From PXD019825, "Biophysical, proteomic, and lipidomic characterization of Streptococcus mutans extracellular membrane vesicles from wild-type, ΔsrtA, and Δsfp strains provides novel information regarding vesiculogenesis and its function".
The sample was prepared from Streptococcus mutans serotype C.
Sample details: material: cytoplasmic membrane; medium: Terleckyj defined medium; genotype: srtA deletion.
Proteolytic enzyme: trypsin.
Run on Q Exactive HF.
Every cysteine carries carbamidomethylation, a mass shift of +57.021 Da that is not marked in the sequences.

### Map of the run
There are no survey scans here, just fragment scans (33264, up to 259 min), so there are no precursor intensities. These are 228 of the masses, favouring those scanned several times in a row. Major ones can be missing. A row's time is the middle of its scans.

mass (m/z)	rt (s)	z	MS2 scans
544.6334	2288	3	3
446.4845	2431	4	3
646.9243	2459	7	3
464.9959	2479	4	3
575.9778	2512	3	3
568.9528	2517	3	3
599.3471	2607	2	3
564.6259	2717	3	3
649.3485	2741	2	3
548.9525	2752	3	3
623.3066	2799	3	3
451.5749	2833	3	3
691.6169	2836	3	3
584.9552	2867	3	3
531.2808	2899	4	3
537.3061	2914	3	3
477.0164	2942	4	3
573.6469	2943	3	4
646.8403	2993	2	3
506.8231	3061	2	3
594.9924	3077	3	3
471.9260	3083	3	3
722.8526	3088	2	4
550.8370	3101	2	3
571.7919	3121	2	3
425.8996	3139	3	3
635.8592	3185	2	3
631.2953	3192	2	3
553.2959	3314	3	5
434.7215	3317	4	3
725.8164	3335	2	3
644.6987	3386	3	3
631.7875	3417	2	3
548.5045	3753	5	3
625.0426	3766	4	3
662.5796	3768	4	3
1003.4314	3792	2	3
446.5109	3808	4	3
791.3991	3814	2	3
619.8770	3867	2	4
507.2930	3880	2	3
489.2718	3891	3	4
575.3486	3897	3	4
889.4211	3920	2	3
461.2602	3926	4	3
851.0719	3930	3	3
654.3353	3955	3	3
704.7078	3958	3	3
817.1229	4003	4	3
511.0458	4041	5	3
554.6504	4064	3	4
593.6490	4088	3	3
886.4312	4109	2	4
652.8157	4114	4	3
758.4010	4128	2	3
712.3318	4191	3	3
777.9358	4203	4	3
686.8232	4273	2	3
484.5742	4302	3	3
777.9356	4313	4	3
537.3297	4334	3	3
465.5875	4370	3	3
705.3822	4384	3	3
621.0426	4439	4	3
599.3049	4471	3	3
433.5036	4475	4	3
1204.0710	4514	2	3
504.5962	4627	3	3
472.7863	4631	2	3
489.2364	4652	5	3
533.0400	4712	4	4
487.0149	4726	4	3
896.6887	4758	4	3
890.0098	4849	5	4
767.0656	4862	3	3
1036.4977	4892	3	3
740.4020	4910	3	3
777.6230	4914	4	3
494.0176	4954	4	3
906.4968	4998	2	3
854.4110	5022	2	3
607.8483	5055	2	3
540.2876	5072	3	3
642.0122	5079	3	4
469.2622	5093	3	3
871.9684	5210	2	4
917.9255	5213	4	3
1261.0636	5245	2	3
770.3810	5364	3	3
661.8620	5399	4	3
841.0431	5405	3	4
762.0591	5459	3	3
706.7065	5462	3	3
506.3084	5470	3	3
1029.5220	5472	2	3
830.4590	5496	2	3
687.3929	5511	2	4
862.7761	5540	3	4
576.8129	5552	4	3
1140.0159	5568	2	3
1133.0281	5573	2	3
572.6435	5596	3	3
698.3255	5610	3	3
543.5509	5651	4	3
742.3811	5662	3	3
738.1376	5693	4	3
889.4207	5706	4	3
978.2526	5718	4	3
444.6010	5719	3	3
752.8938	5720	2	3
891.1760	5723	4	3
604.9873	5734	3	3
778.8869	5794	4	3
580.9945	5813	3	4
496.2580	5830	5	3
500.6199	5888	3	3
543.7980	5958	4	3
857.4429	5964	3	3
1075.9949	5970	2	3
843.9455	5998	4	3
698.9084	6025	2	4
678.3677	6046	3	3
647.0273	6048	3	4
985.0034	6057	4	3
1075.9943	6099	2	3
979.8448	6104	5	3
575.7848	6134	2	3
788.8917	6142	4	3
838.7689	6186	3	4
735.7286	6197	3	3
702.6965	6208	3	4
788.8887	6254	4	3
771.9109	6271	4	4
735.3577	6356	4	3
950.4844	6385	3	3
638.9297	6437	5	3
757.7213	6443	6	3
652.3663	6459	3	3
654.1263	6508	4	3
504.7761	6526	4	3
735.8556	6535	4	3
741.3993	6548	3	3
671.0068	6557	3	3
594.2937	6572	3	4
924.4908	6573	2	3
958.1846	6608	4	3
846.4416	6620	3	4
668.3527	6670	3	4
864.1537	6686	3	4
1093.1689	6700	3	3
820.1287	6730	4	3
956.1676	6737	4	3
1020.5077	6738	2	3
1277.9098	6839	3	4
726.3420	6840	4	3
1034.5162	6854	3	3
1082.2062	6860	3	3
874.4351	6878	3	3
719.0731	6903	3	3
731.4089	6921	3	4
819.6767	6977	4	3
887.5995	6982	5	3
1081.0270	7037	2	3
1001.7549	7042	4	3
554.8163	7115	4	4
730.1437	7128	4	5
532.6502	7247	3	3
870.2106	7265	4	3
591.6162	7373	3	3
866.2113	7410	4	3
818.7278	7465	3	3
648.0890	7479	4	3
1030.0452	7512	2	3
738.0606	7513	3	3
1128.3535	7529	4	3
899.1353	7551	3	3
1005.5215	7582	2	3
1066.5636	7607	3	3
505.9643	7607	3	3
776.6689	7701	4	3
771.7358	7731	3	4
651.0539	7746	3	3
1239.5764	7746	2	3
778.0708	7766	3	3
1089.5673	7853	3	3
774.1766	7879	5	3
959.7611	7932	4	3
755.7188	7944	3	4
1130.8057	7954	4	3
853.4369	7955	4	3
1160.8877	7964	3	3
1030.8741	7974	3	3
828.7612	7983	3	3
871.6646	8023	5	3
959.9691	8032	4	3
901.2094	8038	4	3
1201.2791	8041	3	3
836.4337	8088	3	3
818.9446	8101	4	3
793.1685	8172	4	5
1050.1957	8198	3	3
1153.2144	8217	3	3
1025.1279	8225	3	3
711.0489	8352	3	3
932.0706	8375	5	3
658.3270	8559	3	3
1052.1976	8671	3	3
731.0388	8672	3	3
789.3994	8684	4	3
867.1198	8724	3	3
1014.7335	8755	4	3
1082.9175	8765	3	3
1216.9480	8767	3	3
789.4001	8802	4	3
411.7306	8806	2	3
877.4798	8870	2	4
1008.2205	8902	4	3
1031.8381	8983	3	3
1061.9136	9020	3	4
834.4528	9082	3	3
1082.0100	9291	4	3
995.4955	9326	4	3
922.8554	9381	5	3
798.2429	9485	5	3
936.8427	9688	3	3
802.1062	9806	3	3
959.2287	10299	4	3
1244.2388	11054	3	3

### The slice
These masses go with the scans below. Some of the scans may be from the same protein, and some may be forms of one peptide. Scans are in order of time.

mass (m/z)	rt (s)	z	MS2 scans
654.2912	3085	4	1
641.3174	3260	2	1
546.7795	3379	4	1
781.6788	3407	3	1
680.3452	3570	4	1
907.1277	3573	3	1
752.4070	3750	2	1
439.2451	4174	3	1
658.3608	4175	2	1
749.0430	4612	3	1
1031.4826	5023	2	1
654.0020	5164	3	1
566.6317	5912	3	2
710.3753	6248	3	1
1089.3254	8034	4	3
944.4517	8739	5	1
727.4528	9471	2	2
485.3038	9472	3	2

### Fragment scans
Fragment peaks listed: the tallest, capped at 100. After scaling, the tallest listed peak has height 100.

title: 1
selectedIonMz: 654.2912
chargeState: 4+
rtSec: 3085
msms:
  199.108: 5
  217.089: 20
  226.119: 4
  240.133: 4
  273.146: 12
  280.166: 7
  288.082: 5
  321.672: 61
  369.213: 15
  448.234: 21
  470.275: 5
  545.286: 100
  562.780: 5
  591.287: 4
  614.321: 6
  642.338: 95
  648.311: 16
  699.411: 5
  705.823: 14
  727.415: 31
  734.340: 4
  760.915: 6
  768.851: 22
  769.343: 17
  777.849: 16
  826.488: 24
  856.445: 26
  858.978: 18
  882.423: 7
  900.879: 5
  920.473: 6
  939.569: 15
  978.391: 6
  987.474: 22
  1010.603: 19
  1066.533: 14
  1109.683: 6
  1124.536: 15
Peak identities: y4 (448.234), y5 (545.286), y5++ (273.146), y6 (642.338), y6++ (321.672), b5 (614.321), b6 (727.415), b7 (856.445), b8 (987.474), b9 (1124.536), b9++ (562.780), b10++ (591.287), b11++ (648.311), b12++ (705.823), b13++ (734.340), b14++ (777.849), b16++ (900.879), b14-H2O++ (768.851), b14-NH3++ (769.343), b18-NH3++ (978.391), a6 (699.411), int PAA (240.133), int DGD (288.082)
ID: NRETLIEMHGNN[Deamidated]GSMDGDPPAAMR
Estimated probability: 95%
Protein: DNA topoisomerase 4 subunit A (parC, Q8DTW6)

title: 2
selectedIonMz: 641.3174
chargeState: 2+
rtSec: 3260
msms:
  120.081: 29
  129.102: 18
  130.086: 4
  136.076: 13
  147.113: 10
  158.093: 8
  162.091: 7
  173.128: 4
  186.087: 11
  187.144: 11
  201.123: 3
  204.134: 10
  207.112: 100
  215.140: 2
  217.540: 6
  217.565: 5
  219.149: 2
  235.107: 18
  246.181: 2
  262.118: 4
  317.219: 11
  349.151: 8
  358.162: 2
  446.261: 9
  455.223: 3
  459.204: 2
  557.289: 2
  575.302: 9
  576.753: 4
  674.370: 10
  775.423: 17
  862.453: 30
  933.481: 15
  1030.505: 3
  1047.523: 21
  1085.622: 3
Peak identities: y1 (147.113), y2 (204.134), y3 (317.219), y4 (446.261), y5 (575.302), y6 (674.370), y7 (775.423), y8 (862.453), y9 (933.481), y10 (1047.523), b2 (235.107), b3 (349.151), y1-H2O (129.102), y1-NH3 (130.086), y5-H2O (557.289), y10-NH3 (1030.505), a2 (207.112), int NA-CO (158.093), int TV-CO (173.128), int NA (186.087), int TV (201.123), int FN (262.118), int VEE (358.162), imm(F) (120.081)
ID: SFNASTVEELGK
Estimated probability: 99%
Protein: DNA topoisomerase 4 subunit A (parC, Q8DTW6)

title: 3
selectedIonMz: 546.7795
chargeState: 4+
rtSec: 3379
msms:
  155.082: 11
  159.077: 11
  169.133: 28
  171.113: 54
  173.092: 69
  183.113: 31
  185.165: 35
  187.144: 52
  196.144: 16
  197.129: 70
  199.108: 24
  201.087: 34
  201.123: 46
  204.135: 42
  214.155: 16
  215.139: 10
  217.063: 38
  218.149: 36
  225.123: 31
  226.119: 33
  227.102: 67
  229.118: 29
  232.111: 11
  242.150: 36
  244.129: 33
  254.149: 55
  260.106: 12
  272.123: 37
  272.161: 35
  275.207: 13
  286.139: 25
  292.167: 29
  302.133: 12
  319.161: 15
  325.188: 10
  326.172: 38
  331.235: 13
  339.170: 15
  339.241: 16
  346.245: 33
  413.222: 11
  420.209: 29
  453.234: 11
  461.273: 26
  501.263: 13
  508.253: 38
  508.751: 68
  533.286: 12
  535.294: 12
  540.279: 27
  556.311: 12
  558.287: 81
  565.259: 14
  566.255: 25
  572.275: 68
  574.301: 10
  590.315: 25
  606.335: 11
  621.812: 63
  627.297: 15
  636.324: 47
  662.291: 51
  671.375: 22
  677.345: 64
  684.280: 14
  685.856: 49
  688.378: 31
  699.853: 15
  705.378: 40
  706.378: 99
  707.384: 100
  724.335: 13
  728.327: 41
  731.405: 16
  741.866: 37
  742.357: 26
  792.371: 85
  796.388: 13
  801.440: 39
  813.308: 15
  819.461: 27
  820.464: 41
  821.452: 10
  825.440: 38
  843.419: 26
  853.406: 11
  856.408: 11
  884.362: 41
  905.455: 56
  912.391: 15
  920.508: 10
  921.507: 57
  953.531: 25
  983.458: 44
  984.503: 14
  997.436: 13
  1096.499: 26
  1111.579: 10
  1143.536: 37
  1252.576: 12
Peak identities: y3 (331.235), y6 (688.378), y7 (825.440), y7++ (413.222), y10 (1143.536), y10++ (572.275), y11++ (621.812), y13++ (699.853), b5 (501.263), b6 (558.287), b7 (671.375), b9 (843.419), b6-H2O (540.279)
ID: KTAEAGLDGVVCSAHEVEAIK
Estimated probability: 90%
Protein: Orotidine 5'-phosphate decarboxylase (pyrF, Q8DTV1)

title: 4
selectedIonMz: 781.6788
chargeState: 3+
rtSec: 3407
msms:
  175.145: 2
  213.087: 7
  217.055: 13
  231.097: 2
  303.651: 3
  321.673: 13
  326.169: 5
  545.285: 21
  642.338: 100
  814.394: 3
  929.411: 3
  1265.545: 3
Against scan 1, this peptide measures about 271.12 Da lighter. The peaks in common include scan 1's y5, y6 and y6++.
Peak identities: y5 (545.285), y6 (642.338), y6++ (321.673), y8 (814.394), y9 (929.411), b2 (231.097), b2-H2O (213.087), b3-H2O (326.169), b12-H2O (1265.545)
ID: ETLIEMHGNNGSMDGDPPAAMR
Estimated probability: 60%
Protein: DNA topoisomerase 4 subunit A (parC, Q8DTW6), if the peptide is right

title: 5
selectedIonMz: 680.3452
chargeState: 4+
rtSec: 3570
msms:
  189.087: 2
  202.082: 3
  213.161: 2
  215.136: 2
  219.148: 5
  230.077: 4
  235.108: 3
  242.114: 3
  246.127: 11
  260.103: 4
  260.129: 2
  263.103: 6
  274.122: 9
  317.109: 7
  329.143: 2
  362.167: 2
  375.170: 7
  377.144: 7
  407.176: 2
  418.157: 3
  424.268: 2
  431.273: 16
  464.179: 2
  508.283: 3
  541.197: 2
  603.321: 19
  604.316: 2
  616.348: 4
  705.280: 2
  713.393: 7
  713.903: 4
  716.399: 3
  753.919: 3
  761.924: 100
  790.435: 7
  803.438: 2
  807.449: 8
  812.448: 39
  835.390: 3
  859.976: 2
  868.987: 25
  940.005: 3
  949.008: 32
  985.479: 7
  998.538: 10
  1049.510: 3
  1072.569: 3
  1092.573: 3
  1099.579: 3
Peak identities: y3 (431.273), y5 (603.321), y6 (716.399), y11 (1099.579), y14++ (713.393), y15++ (761.924), y15+++ (508.283), y16++ (812.448), y17++ (868.987), y18++ (949.008), y19++ (998.538), b3 (260.129), y16-H2O++ (803.438), y17-H2O++ (859.976), y18-H2O++ (940.005), b3-H2O (242.114), b4-H2O (329.143), b7-H2O (705.280), b21-H2O++ (1049.510), int TS (189.087), int SN (202.082), int LT (215.136), int ND (230.077), int DF-CO (235.108), int CL-CO (246.127), int DF (263.103), int CL (274.122), int SND (317.109), int DFV (362.167), int CLT (375.170), int NDF (377.144), int FVC (407.176), int TSND (418.157), int PGIR (424.268), int SNDF (464.179)
ID: SATSNDFVCLTPGIRPAGSAIGDQKR
Estimated probability: 90%
Protein: Orotidine 5'-phosphate decarboxylase (pyrF, Q8DTV1)

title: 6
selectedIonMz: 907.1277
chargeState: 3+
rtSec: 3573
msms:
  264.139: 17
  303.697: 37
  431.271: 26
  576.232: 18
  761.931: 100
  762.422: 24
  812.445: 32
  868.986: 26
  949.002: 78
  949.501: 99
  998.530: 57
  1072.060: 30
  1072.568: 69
Peak identities: y3 (431.271), y15++ (761.931), y16++ (812.445), y17++ (868.986), y18++ (949.002), y19++ (998.530), y20++ (1072.060), b6 (576.232), y18++ isotope (949.501), y20++ isotope (1072.568)
ID: SATSNDFVCLTPGIRPAGSAIGDQKR at M+1
Estimated probability: 90%
Protein: Orotidine 5'-phosphate decarboxylase (pyrF, Q8DTV1)

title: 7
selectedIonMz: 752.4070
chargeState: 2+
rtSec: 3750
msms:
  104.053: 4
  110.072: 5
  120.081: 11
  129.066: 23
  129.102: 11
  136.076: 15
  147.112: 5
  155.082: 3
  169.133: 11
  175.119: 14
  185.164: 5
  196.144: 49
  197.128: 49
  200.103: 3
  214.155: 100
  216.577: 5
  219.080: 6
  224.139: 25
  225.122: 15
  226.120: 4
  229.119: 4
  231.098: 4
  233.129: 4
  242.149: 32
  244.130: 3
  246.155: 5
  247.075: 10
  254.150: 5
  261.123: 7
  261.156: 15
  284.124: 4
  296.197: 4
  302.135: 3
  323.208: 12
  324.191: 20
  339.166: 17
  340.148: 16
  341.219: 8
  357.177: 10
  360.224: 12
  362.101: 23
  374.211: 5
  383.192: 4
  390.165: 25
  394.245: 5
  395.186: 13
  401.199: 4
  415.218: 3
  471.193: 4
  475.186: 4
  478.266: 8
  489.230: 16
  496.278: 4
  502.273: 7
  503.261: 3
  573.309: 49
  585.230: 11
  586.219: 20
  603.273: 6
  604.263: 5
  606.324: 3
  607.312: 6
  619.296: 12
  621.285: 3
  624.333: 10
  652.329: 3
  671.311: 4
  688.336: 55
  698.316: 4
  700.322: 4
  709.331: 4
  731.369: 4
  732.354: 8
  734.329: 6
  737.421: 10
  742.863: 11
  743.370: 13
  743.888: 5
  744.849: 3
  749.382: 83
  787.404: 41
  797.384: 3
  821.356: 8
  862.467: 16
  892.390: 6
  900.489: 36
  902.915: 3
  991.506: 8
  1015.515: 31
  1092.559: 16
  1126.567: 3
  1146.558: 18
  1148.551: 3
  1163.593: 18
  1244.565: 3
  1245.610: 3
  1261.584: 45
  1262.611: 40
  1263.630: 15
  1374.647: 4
Peak identities: y1 (147.112), y2 (261.156), y3 (360.224), y5 (652.329), y6 (749.382), y7 (862.467), y8 (991.506), y9 (1092.559), y10 (1163.593), b2 (242.149), b3 (341.219), y1-H2O (129.102), y2-NH3 (244.130), y6-H2O (731.369), y6-NH3 (732.354), y10-NH3 (1146.558), b2-H2O (224.139), b2-NH3 (225.122), b3-H2O (323.208), b3-NH3 (324.191), b4-H2O (394.245), b5-NH3 (496.278), b6-H2O (624.333), b7-H2O (737.421), b10-H2O (1126.567), a2 (214.155), precursor-NH3++ (743.888), int ATE-H2O (284.124), int ATE (302.135), int PYE (390.165), int ATEI (415.218), int PYEV (489.230), int PYEVN (603.273), imm(Y) (136.076)
ID: QIVATEIPYEVNK
Estimated probability: 99%
Protein: DNA topoisomerase 4 subunit A (parC, Q8DTW6)
Likely co-fragmented peptide: QIDMDLVDAQQAR (2+), giving y1 (175.119), y2 (246.155), b3 (357.177), y3 (374.211), y4 (502.273), y5 (573.309), y6 (688.336), y7 (787.404), y8 (900.489), y9 (1015.515), y11 (1261.584)

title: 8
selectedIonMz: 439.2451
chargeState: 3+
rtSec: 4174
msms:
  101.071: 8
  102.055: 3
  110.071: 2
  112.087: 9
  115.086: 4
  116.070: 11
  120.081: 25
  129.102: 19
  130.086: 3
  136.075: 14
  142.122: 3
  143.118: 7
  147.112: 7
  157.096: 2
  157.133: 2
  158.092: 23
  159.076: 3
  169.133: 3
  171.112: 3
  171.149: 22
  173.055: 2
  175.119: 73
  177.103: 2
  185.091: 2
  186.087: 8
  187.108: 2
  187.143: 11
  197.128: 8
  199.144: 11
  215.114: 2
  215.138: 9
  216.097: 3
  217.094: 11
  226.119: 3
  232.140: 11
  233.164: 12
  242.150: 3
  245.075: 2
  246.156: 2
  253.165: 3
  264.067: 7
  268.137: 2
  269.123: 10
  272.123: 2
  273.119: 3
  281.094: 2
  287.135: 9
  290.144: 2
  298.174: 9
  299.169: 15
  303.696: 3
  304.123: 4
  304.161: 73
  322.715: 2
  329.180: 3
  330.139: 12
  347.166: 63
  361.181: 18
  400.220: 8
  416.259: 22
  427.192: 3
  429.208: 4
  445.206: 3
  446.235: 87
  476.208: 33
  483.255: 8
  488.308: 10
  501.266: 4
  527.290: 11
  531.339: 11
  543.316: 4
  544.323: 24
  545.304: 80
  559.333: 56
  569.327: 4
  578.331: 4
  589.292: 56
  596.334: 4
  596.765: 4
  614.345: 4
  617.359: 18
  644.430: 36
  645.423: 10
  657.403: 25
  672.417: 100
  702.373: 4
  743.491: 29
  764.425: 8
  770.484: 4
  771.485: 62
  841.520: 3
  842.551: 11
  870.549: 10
Peak identities: y1 (175.119), y2 (304.161), y4 (476.208), y5 (589.292), y6 (702.373), b2 (215.138), b5 (543.316), b6 (614.345), y1-NH3 (158.092), y2-NH3 (287.135), b2-H2O (197.128), b3-H2O (298.174), b6-H2O (596.334), a2 (187.143), int LNA (299.169), int TLN (329.180), int TLNA (400.220), imm(E) (102.055), imm(R-NH3) (112.087)
ID: ITTLNAIIGDER
Estimated probability: 99%
Protein: DNA topoisomerase 4 subunit A (parC, Q8DTW6)
Likely co-fragmented peptide: LRFAALVVVGDR (3+), giving y2 (290.144), y3 (347.166), y4 (446.235), y5 (545.304), b5 (559.333), b6 (672.417), b7 (771.485), b8 (870.549)

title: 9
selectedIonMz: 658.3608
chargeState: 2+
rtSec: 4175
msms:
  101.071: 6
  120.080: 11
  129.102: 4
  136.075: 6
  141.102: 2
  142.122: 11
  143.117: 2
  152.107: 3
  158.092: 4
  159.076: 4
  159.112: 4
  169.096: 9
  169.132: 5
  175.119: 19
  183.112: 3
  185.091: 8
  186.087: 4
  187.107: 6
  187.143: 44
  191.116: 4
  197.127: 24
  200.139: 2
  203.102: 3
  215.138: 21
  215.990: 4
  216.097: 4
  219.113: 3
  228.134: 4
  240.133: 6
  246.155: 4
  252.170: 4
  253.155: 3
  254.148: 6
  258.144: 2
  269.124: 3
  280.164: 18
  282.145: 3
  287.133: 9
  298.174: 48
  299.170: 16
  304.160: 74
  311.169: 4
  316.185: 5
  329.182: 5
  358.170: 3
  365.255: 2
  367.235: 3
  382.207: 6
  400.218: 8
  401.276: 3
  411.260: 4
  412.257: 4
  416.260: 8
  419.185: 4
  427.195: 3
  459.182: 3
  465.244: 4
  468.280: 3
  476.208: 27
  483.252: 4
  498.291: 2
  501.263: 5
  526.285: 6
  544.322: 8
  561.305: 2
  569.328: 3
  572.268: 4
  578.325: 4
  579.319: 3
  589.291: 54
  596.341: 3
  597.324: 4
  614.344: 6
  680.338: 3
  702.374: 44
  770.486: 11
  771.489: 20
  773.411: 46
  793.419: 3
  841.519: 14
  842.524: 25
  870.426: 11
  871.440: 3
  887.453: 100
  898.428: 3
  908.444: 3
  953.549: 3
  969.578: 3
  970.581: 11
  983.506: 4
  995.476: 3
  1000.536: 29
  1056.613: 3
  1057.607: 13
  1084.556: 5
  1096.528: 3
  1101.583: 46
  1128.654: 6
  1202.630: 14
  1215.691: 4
The same neutral mass as scan 8, in a different charge state and at about the same time. Shared peaks include scan 8's b2, b6, y1, y2, y4, y5 and y6.
Peak identities: y1 (175.119), y2 (304.160), y3 (419.185), y4 (476.208), y5 (589.291), y6 (702.374), y7 (773.411), y8 (887.453), y9 (1000.536), y10 (1101.583), y11 (1202.630), b2 (215.138), b3 (316.185), b6 (614.344), y1-NH3 (158.092), y2-NH3 (287.133), y4-NH3 (459.182), y5-NH3 (572.268), y8-NH3 (870.426), y9-NH3 (983.506), y10-NH3 (1084.556), b2-H2O (197.127), b3-H2O (298.174), b4-H2O (411.260), b5-NH3 (526.285), b6-H2O (596.341), b6-NH3 (597.324), a2 (187.143), int TT-H2O (185.091), int NA (186.087), int LN-CO (200.139), int TT (203.102), int LN (228.134), int LNA (299.170), int TLN-H2O (311.169), int TLN (329.182), int TLNA (400.218)
ID: ITTLNAIIGDER
Estimated probability: 90%
Protein: DNA topoisomerase 4 subunit A (parC, Q8DTW6)
Likely co-fragmented peptide: VSASQAILQGLAR (2+), giving b2 (187.107), y2 (246.155), b3 (258.144), y4 (416.260), y7 (770.486), y8 (841.519), y9 (969.578), y10 (1056.613)

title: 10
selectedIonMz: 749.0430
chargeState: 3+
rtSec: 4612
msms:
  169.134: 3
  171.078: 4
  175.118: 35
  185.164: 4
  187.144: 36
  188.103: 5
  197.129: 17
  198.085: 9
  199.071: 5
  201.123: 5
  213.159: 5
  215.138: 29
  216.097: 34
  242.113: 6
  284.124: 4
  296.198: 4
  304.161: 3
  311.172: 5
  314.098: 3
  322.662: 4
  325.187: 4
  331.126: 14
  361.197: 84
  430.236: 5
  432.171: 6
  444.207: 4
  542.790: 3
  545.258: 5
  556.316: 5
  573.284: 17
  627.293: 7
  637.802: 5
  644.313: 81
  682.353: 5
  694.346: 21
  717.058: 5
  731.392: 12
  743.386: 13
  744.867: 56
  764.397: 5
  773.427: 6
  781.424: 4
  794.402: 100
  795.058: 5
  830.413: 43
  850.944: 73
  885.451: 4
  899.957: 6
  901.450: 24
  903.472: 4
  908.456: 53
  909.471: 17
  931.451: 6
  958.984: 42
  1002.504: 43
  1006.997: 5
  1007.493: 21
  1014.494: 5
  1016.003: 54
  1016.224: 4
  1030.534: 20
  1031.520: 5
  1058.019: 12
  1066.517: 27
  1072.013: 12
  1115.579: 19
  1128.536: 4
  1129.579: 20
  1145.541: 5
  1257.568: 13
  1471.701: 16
Peak identities: y1 (175.118), y2 (304.161), y6 (773.427), y8 (1031.520), y9 (1145.541), y9++ (573.284), y10++ (637.802), y11++ (694.346), y12++ (744.867), y13++ (794.402), y14++ (850.944), y15++ (908.456), y16++ (958.984), y17++ (1016.003), y18++ (1066.517), b2 (215.138), b4 (430.236), b5 (545.258), y4-NH3 (556.316), y7-NH3 (885.451), y8-NH3 (1014.494), y9-NH3 (1128.536), y10-NH3 (1257.568), y12-NH3 (1471.701), y15-NH3++ (899.957), y17-H2O++ (1006.997), y17-NH3++ (1007.493), y18-NH3++ (1058.019), b2-H2O (197.129), b3-H2O (311.172), a2 (187.144), precursor-NH3+++ (743.386), int IV-CO (185.164), int TN-CO (188.103), int TN-H2O (198.085), int VT (201.123), int IV (213.159), int TN (216.097), int NTD (331.126), int TNTD (432.171), int NTDI (444.207)
ID: LTNTDIVTLENEEAELRER
Estimated probability: 90%
Protein: DNA topoisomerase 4 subunit A (parC, Q8DTW6)

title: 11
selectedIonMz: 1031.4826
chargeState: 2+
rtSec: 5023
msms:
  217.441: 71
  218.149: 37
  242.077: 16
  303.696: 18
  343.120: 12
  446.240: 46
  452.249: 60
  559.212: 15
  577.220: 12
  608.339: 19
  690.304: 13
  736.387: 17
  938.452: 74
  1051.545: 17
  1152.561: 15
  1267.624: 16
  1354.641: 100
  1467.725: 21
Peak identities: y2 (218.149), y4 (452.249), y6 (608.339), y7 (736.387), y9 (938.452), y10 (1051.545), y12 (1267.624), y13 (1354.641), y14 (1467.725), b4-H2O (343.120), b6-H2O (577.220), b7-H2O (690.304)
ID: TSN[Deamidated]GSFISDTISDQGVYAAK
Estimated probability: 90%
Protein: DNA topoisomerase 4 subunit A (parC, Q8DTW6)

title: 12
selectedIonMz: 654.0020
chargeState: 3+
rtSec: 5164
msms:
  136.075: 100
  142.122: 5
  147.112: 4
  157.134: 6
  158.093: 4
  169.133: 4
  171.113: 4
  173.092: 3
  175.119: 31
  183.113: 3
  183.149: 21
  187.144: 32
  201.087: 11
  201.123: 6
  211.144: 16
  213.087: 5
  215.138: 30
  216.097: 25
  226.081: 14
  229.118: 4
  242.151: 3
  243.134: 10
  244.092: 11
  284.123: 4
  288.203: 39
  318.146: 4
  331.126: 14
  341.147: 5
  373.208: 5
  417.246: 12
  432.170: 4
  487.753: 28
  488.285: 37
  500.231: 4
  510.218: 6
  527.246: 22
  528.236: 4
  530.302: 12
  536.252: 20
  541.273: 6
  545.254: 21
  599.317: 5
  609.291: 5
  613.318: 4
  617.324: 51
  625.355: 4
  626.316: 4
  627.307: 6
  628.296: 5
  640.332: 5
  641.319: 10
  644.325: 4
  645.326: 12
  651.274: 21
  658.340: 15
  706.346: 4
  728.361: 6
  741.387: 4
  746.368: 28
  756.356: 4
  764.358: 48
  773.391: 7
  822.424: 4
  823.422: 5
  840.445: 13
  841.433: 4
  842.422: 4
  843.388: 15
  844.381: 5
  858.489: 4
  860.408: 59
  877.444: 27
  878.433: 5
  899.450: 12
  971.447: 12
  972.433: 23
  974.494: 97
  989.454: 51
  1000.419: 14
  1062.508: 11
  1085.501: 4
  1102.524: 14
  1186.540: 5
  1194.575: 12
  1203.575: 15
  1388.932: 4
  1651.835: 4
Against scan 10, this peptide measures about 285.12 Da lighter. The peaks in common include that scan's b2, b5 and y1. Moved by the same mass: that scan's y9 to 860.408 (y7 here).
Peak identities: y1 (175.119), y2 (288.203), y3 (417.246), y4 (488.285), y5 (617.324), y6 (746.368), y7 (860.408), y8 (989.454), y9 (1102.524), y10 (1203.575), b2 (215.138), b5 (545.254), b6 (658.340), y1-NH3 (158.093), y5-H2O (599.317), y6-H2O (728.361), y7-NH3 (843.388), y8-H2O (971.447), y8-NH3 (972.433), y9-NH3 (1085.501), b5-H2O (527.246), b5-NH3 (528.236), b6-H2O (640.332), b6-NH3 (641.319), b8-H2O (840.445), b8-NH3 (841.433), a2 (187.144), int EA-CO (173.092), int VT-H2O (183.113), int EA (201.087), int VT (201.123), int TN (216.097), int EN-H2O (226.081), int DI (229.118), int LE (243.134), int EN (244.092), int NTD (331.126), int TNTD (432.170)
ID: LTNTDIVTLENEEAELR
Estimated probability: 99%
Protein: DNA topoisomerase 4 subunit A (parC, Q8DTW6)

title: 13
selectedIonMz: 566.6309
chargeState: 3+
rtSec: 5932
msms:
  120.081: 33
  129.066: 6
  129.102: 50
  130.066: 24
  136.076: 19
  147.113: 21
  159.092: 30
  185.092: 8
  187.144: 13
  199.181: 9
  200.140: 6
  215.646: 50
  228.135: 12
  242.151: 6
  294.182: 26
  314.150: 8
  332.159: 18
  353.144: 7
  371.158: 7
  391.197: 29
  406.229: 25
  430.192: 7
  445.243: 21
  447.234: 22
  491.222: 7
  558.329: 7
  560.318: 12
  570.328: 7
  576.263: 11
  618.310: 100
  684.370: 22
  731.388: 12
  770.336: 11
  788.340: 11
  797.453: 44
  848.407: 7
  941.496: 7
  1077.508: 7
Peak identities: y1 (147.113), y2 (294.182), y4 (570.328), y5 (684.370), y6 (797.453), b4 (430.192), b7 (788.340), y1-H2O (129.102), b7-H2O (770.336), int LNY (391.197), imm(F) (120.081), imm(Y) (136.076)
ID: KDADEQTILNYLFK
Estimated probability: 99%
Protein: DNA topoisomerase 4 subunit A (parC, Q8DTW6)

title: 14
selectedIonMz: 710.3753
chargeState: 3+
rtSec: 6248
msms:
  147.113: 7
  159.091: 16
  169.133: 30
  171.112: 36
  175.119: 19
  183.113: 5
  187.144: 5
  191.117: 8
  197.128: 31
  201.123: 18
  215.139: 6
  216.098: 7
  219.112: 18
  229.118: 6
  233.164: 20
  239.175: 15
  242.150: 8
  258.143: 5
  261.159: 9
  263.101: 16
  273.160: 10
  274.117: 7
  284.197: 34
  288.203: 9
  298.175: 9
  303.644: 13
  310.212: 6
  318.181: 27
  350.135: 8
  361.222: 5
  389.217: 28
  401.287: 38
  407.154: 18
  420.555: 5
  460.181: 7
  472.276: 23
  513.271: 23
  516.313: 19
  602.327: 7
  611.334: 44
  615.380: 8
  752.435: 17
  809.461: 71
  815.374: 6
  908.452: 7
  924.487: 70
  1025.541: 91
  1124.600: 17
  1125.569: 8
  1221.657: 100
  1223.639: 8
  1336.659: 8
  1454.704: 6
Peak identities: y1 (175.119), y2 (288.203), y3 (401.287), y4 (516.313), y5 (615.380), y6 (752.435), y7 (809.461), y8 (924.487), y9 (1025.541), y9++ (513.271), y10 (1124.600), y11 (1221.657), y11++ (611.334), b2 (171.112), b3 (284.197), b9 (908.452), y11-H2O++ (602.327), int PV-CO (169.133), int VT-H2O (183.113), int FA-CO (191.117), int PV (197.128), int VT (201.123), int AGS (216.098), int FA (219.112), int DI (229.118), int LF-CO (233.164), int LF (261.159), int FD (263.101), int PVT (298.175), int GLF (318.181), int SFD (350.135), int GLFA (389.217), int GSFD (407.154)
ID: IGLFAGSFDPVTN[Deamidated]GHVDIIR
Estimated probability: 99%
Protein: Phosphopantetheine adenylyltransferase (coaD, Q8DVH2)

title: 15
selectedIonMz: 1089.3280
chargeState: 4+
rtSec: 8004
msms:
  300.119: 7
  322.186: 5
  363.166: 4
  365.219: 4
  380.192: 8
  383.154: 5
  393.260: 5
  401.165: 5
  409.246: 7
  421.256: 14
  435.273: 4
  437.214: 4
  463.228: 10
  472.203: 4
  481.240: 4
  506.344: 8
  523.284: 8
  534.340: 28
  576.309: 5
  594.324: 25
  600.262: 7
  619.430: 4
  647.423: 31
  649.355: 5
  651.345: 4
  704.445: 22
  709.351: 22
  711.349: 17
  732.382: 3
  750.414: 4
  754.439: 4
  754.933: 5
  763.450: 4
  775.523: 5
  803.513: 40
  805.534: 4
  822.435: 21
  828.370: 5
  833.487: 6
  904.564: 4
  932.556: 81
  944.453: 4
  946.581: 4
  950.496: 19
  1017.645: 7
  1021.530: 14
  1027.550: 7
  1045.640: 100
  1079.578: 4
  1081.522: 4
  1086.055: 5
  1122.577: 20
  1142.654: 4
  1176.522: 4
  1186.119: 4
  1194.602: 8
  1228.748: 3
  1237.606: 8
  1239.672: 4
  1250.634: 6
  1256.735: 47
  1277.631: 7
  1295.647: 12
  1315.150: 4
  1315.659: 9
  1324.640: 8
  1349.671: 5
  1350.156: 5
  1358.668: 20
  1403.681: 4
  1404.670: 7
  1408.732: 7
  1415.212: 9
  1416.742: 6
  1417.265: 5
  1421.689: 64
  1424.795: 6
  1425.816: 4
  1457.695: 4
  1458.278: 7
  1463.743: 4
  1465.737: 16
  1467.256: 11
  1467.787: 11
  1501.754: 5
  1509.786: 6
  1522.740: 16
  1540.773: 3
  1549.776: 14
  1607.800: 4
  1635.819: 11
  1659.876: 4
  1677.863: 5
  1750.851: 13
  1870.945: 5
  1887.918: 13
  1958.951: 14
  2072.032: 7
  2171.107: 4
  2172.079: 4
Peak identities: none made
ID: unassigned

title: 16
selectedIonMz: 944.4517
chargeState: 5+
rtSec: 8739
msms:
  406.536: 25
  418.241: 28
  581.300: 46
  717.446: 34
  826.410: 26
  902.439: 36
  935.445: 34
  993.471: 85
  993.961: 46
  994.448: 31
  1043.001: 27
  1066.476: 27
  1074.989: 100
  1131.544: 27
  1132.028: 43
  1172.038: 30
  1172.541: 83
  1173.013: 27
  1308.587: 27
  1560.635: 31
Peak identities: y4 (418.241), y5 (581.300), y8 (902.439), y17++ (993.471), y18++ (1074.989), y19++ (1131.544), b14++ (826.410), b16++ (935.445), b20++ (1172.541), y18-NH3++ (1066.476), y22-NH3++ (1308.587)
ID: WKEIGEHLSQNITN[Deamidated]FATDEEILYVDLVDHFEEGTYYAATR
Estimated probability: 25%
Next best: WKEIGEHLSQN[Deamidated]ITNFATDEEILYVDLVDHFEEGTYYAATR - 15%; WKEIGEHLSQ[Deamidated]NITNFATDEEILYVDLVDHFEEGTYYAATR - 10%; WKEIGEHLSQNITNFATDEEILYVDLVDHFEEGTYYAATR at M+1 - 10%
Protein: DNA topoisomerase 4 subunit A (parC, Q8DTW6), if the peptide is right

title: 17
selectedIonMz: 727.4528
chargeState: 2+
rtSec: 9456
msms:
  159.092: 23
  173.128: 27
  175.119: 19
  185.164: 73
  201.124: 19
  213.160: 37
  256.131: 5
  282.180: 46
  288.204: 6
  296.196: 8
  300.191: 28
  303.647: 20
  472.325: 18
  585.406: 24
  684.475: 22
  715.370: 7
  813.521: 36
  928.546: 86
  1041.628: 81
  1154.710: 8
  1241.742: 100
Peak identities: y1 (175.119), y2 (288.204), y4 (472.325), y5 (585.406), y6 (684.475), y7 (813.521), y8 (928.546), y9 (1041.628), y10 (1154.710), y11 (1241.742), b2 (213.160), b3 (300.191), b3-H2O (282.180), a2 (185.164), int IS-CO (173.128), int IS (201.124)
ID: VISILDEVIALIR
Estimated probability: 99%
Protein: DNA topoisomerase 4 subunit A (parC, Q8DTW6)

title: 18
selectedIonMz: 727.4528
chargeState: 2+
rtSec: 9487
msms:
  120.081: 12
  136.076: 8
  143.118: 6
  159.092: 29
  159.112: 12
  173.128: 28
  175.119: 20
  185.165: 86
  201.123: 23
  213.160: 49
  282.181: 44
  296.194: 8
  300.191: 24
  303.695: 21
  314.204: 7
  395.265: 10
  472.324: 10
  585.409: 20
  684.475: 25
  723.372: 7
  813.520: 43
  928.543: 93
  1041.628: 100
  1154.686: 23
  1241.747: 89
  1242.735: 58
Same precursor as scan 17. Shared peaks include that scan's y1, y4, y5, y6, y7, y8, y9 and y11.
Peak identities: y1 (175.119), y4 (472.324), y5 (585.409), y6 (684.475), y7 (813.520), y8 (928.543), y9 (1041.628), y11 (1241.747), b2 (213.160), b3 (300.191), b3-H2O (282.181), b4-H2O (395.265), a2 (185.165), int IS-CO (173.128), int IS (201.123)
ID: VISILDEVIALIR
Estimated probability: 99%
Protein: DNA topoisomerase 4 subunit A (parC, Q8DTW6)

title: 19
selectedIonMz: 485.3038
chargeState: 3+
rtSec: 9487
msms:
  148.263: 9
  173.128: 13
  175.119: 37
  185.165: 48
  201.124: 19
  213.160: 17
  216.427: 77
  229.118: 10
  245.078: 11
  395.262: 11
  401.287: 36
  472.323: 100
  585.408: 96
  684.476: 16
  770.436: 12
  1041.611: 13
The same neutral mass as scan 17, in a different charge state. Shared peaks include scan 17's b2, y1, y4, y5 and y6.
Peak identities: y1 (175.119), y3 (401.287), y4 (472.323), y5 (585.408), y6 (684.476), b2 (213.160), b7 (770.436), b4-H2O (395.262), a2 (185.165), int IS-CO (173.128), int IS (201.124), int LD (229.118), int DE (245.078)
ID: VISILDEVIALIR
Estimated probability: 99%
Protein: DNA topoisomerase 4 subunit A (parC, Q8DTW6)

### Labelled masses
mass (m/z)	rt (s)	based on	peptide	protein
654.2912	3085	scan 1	NRETLIEMHGNN[Deamidated]GSMDGDPPAAMR	parC
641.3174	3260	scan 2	SFNASTVEELGK	parC
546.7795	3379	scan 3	KTAEAGLDGVVCSAHEVEAIK	pyrF
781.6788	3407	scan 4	ETLIEMHGNNGSMDGDPPAAMR (uncertain)	parC, if the peptide is right
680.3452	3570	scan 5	SATSNDFVCLTPGIRPAGSAIGDQKR	pyrF
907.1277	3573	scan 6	SATSNDFVCLTPGIRPAGSAIGDQKR at M+1	pyrF
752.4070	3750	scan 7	QIVATEIPYEVNK	parC
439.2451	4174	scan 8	ITTLNAIIGDER	parC
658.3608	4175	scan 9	ITTLNAIIGDER	parC
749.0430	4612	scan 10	LTNTDIVTLENEEAELRER	parC
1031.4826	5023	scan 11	TSN[Deamidated]GSFISDTISDQGVYAAK	parC
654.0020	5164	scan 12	LTNTDIVTLENEEAELR	parC
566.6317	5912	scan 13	KDADEQTILNYLFK	parC
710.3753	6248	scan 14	IGLFAGSFDPVTN[Deamidated]GHVDIIR	coaD
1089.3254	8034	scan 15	unknown	-
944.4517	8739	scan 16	WKEIGEHLSQNITN[Deamidated]FATDEEILYVDLVDHFEEGTYYAATR (only a guess)	parC, if the peptide is right
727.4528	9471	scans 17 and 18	VISILDEVIALIR	parC
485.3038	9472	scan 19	VISILDEVIALIR	parC

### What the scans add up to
- Scans 1, 2, 7, 8, 9, 10, 11, 12, 13, 17, 18 and 19: 9 peptides of DNA topoisomerase 4 subunit A (parC, Q8DTW6). These scans cover residues 94-117, 253-265, 304-317, 381-393, 427-457, 519-530 and 796-815 of its 818 residues. Scans 4 and 16 may belong here too.
- Scans 3, 5 and 6: 2 peptides of Orotidine 5'-phosphate decarboxylase (pyrF, Q8DTV1). These scans cover residues 144-190 of its 230 residues.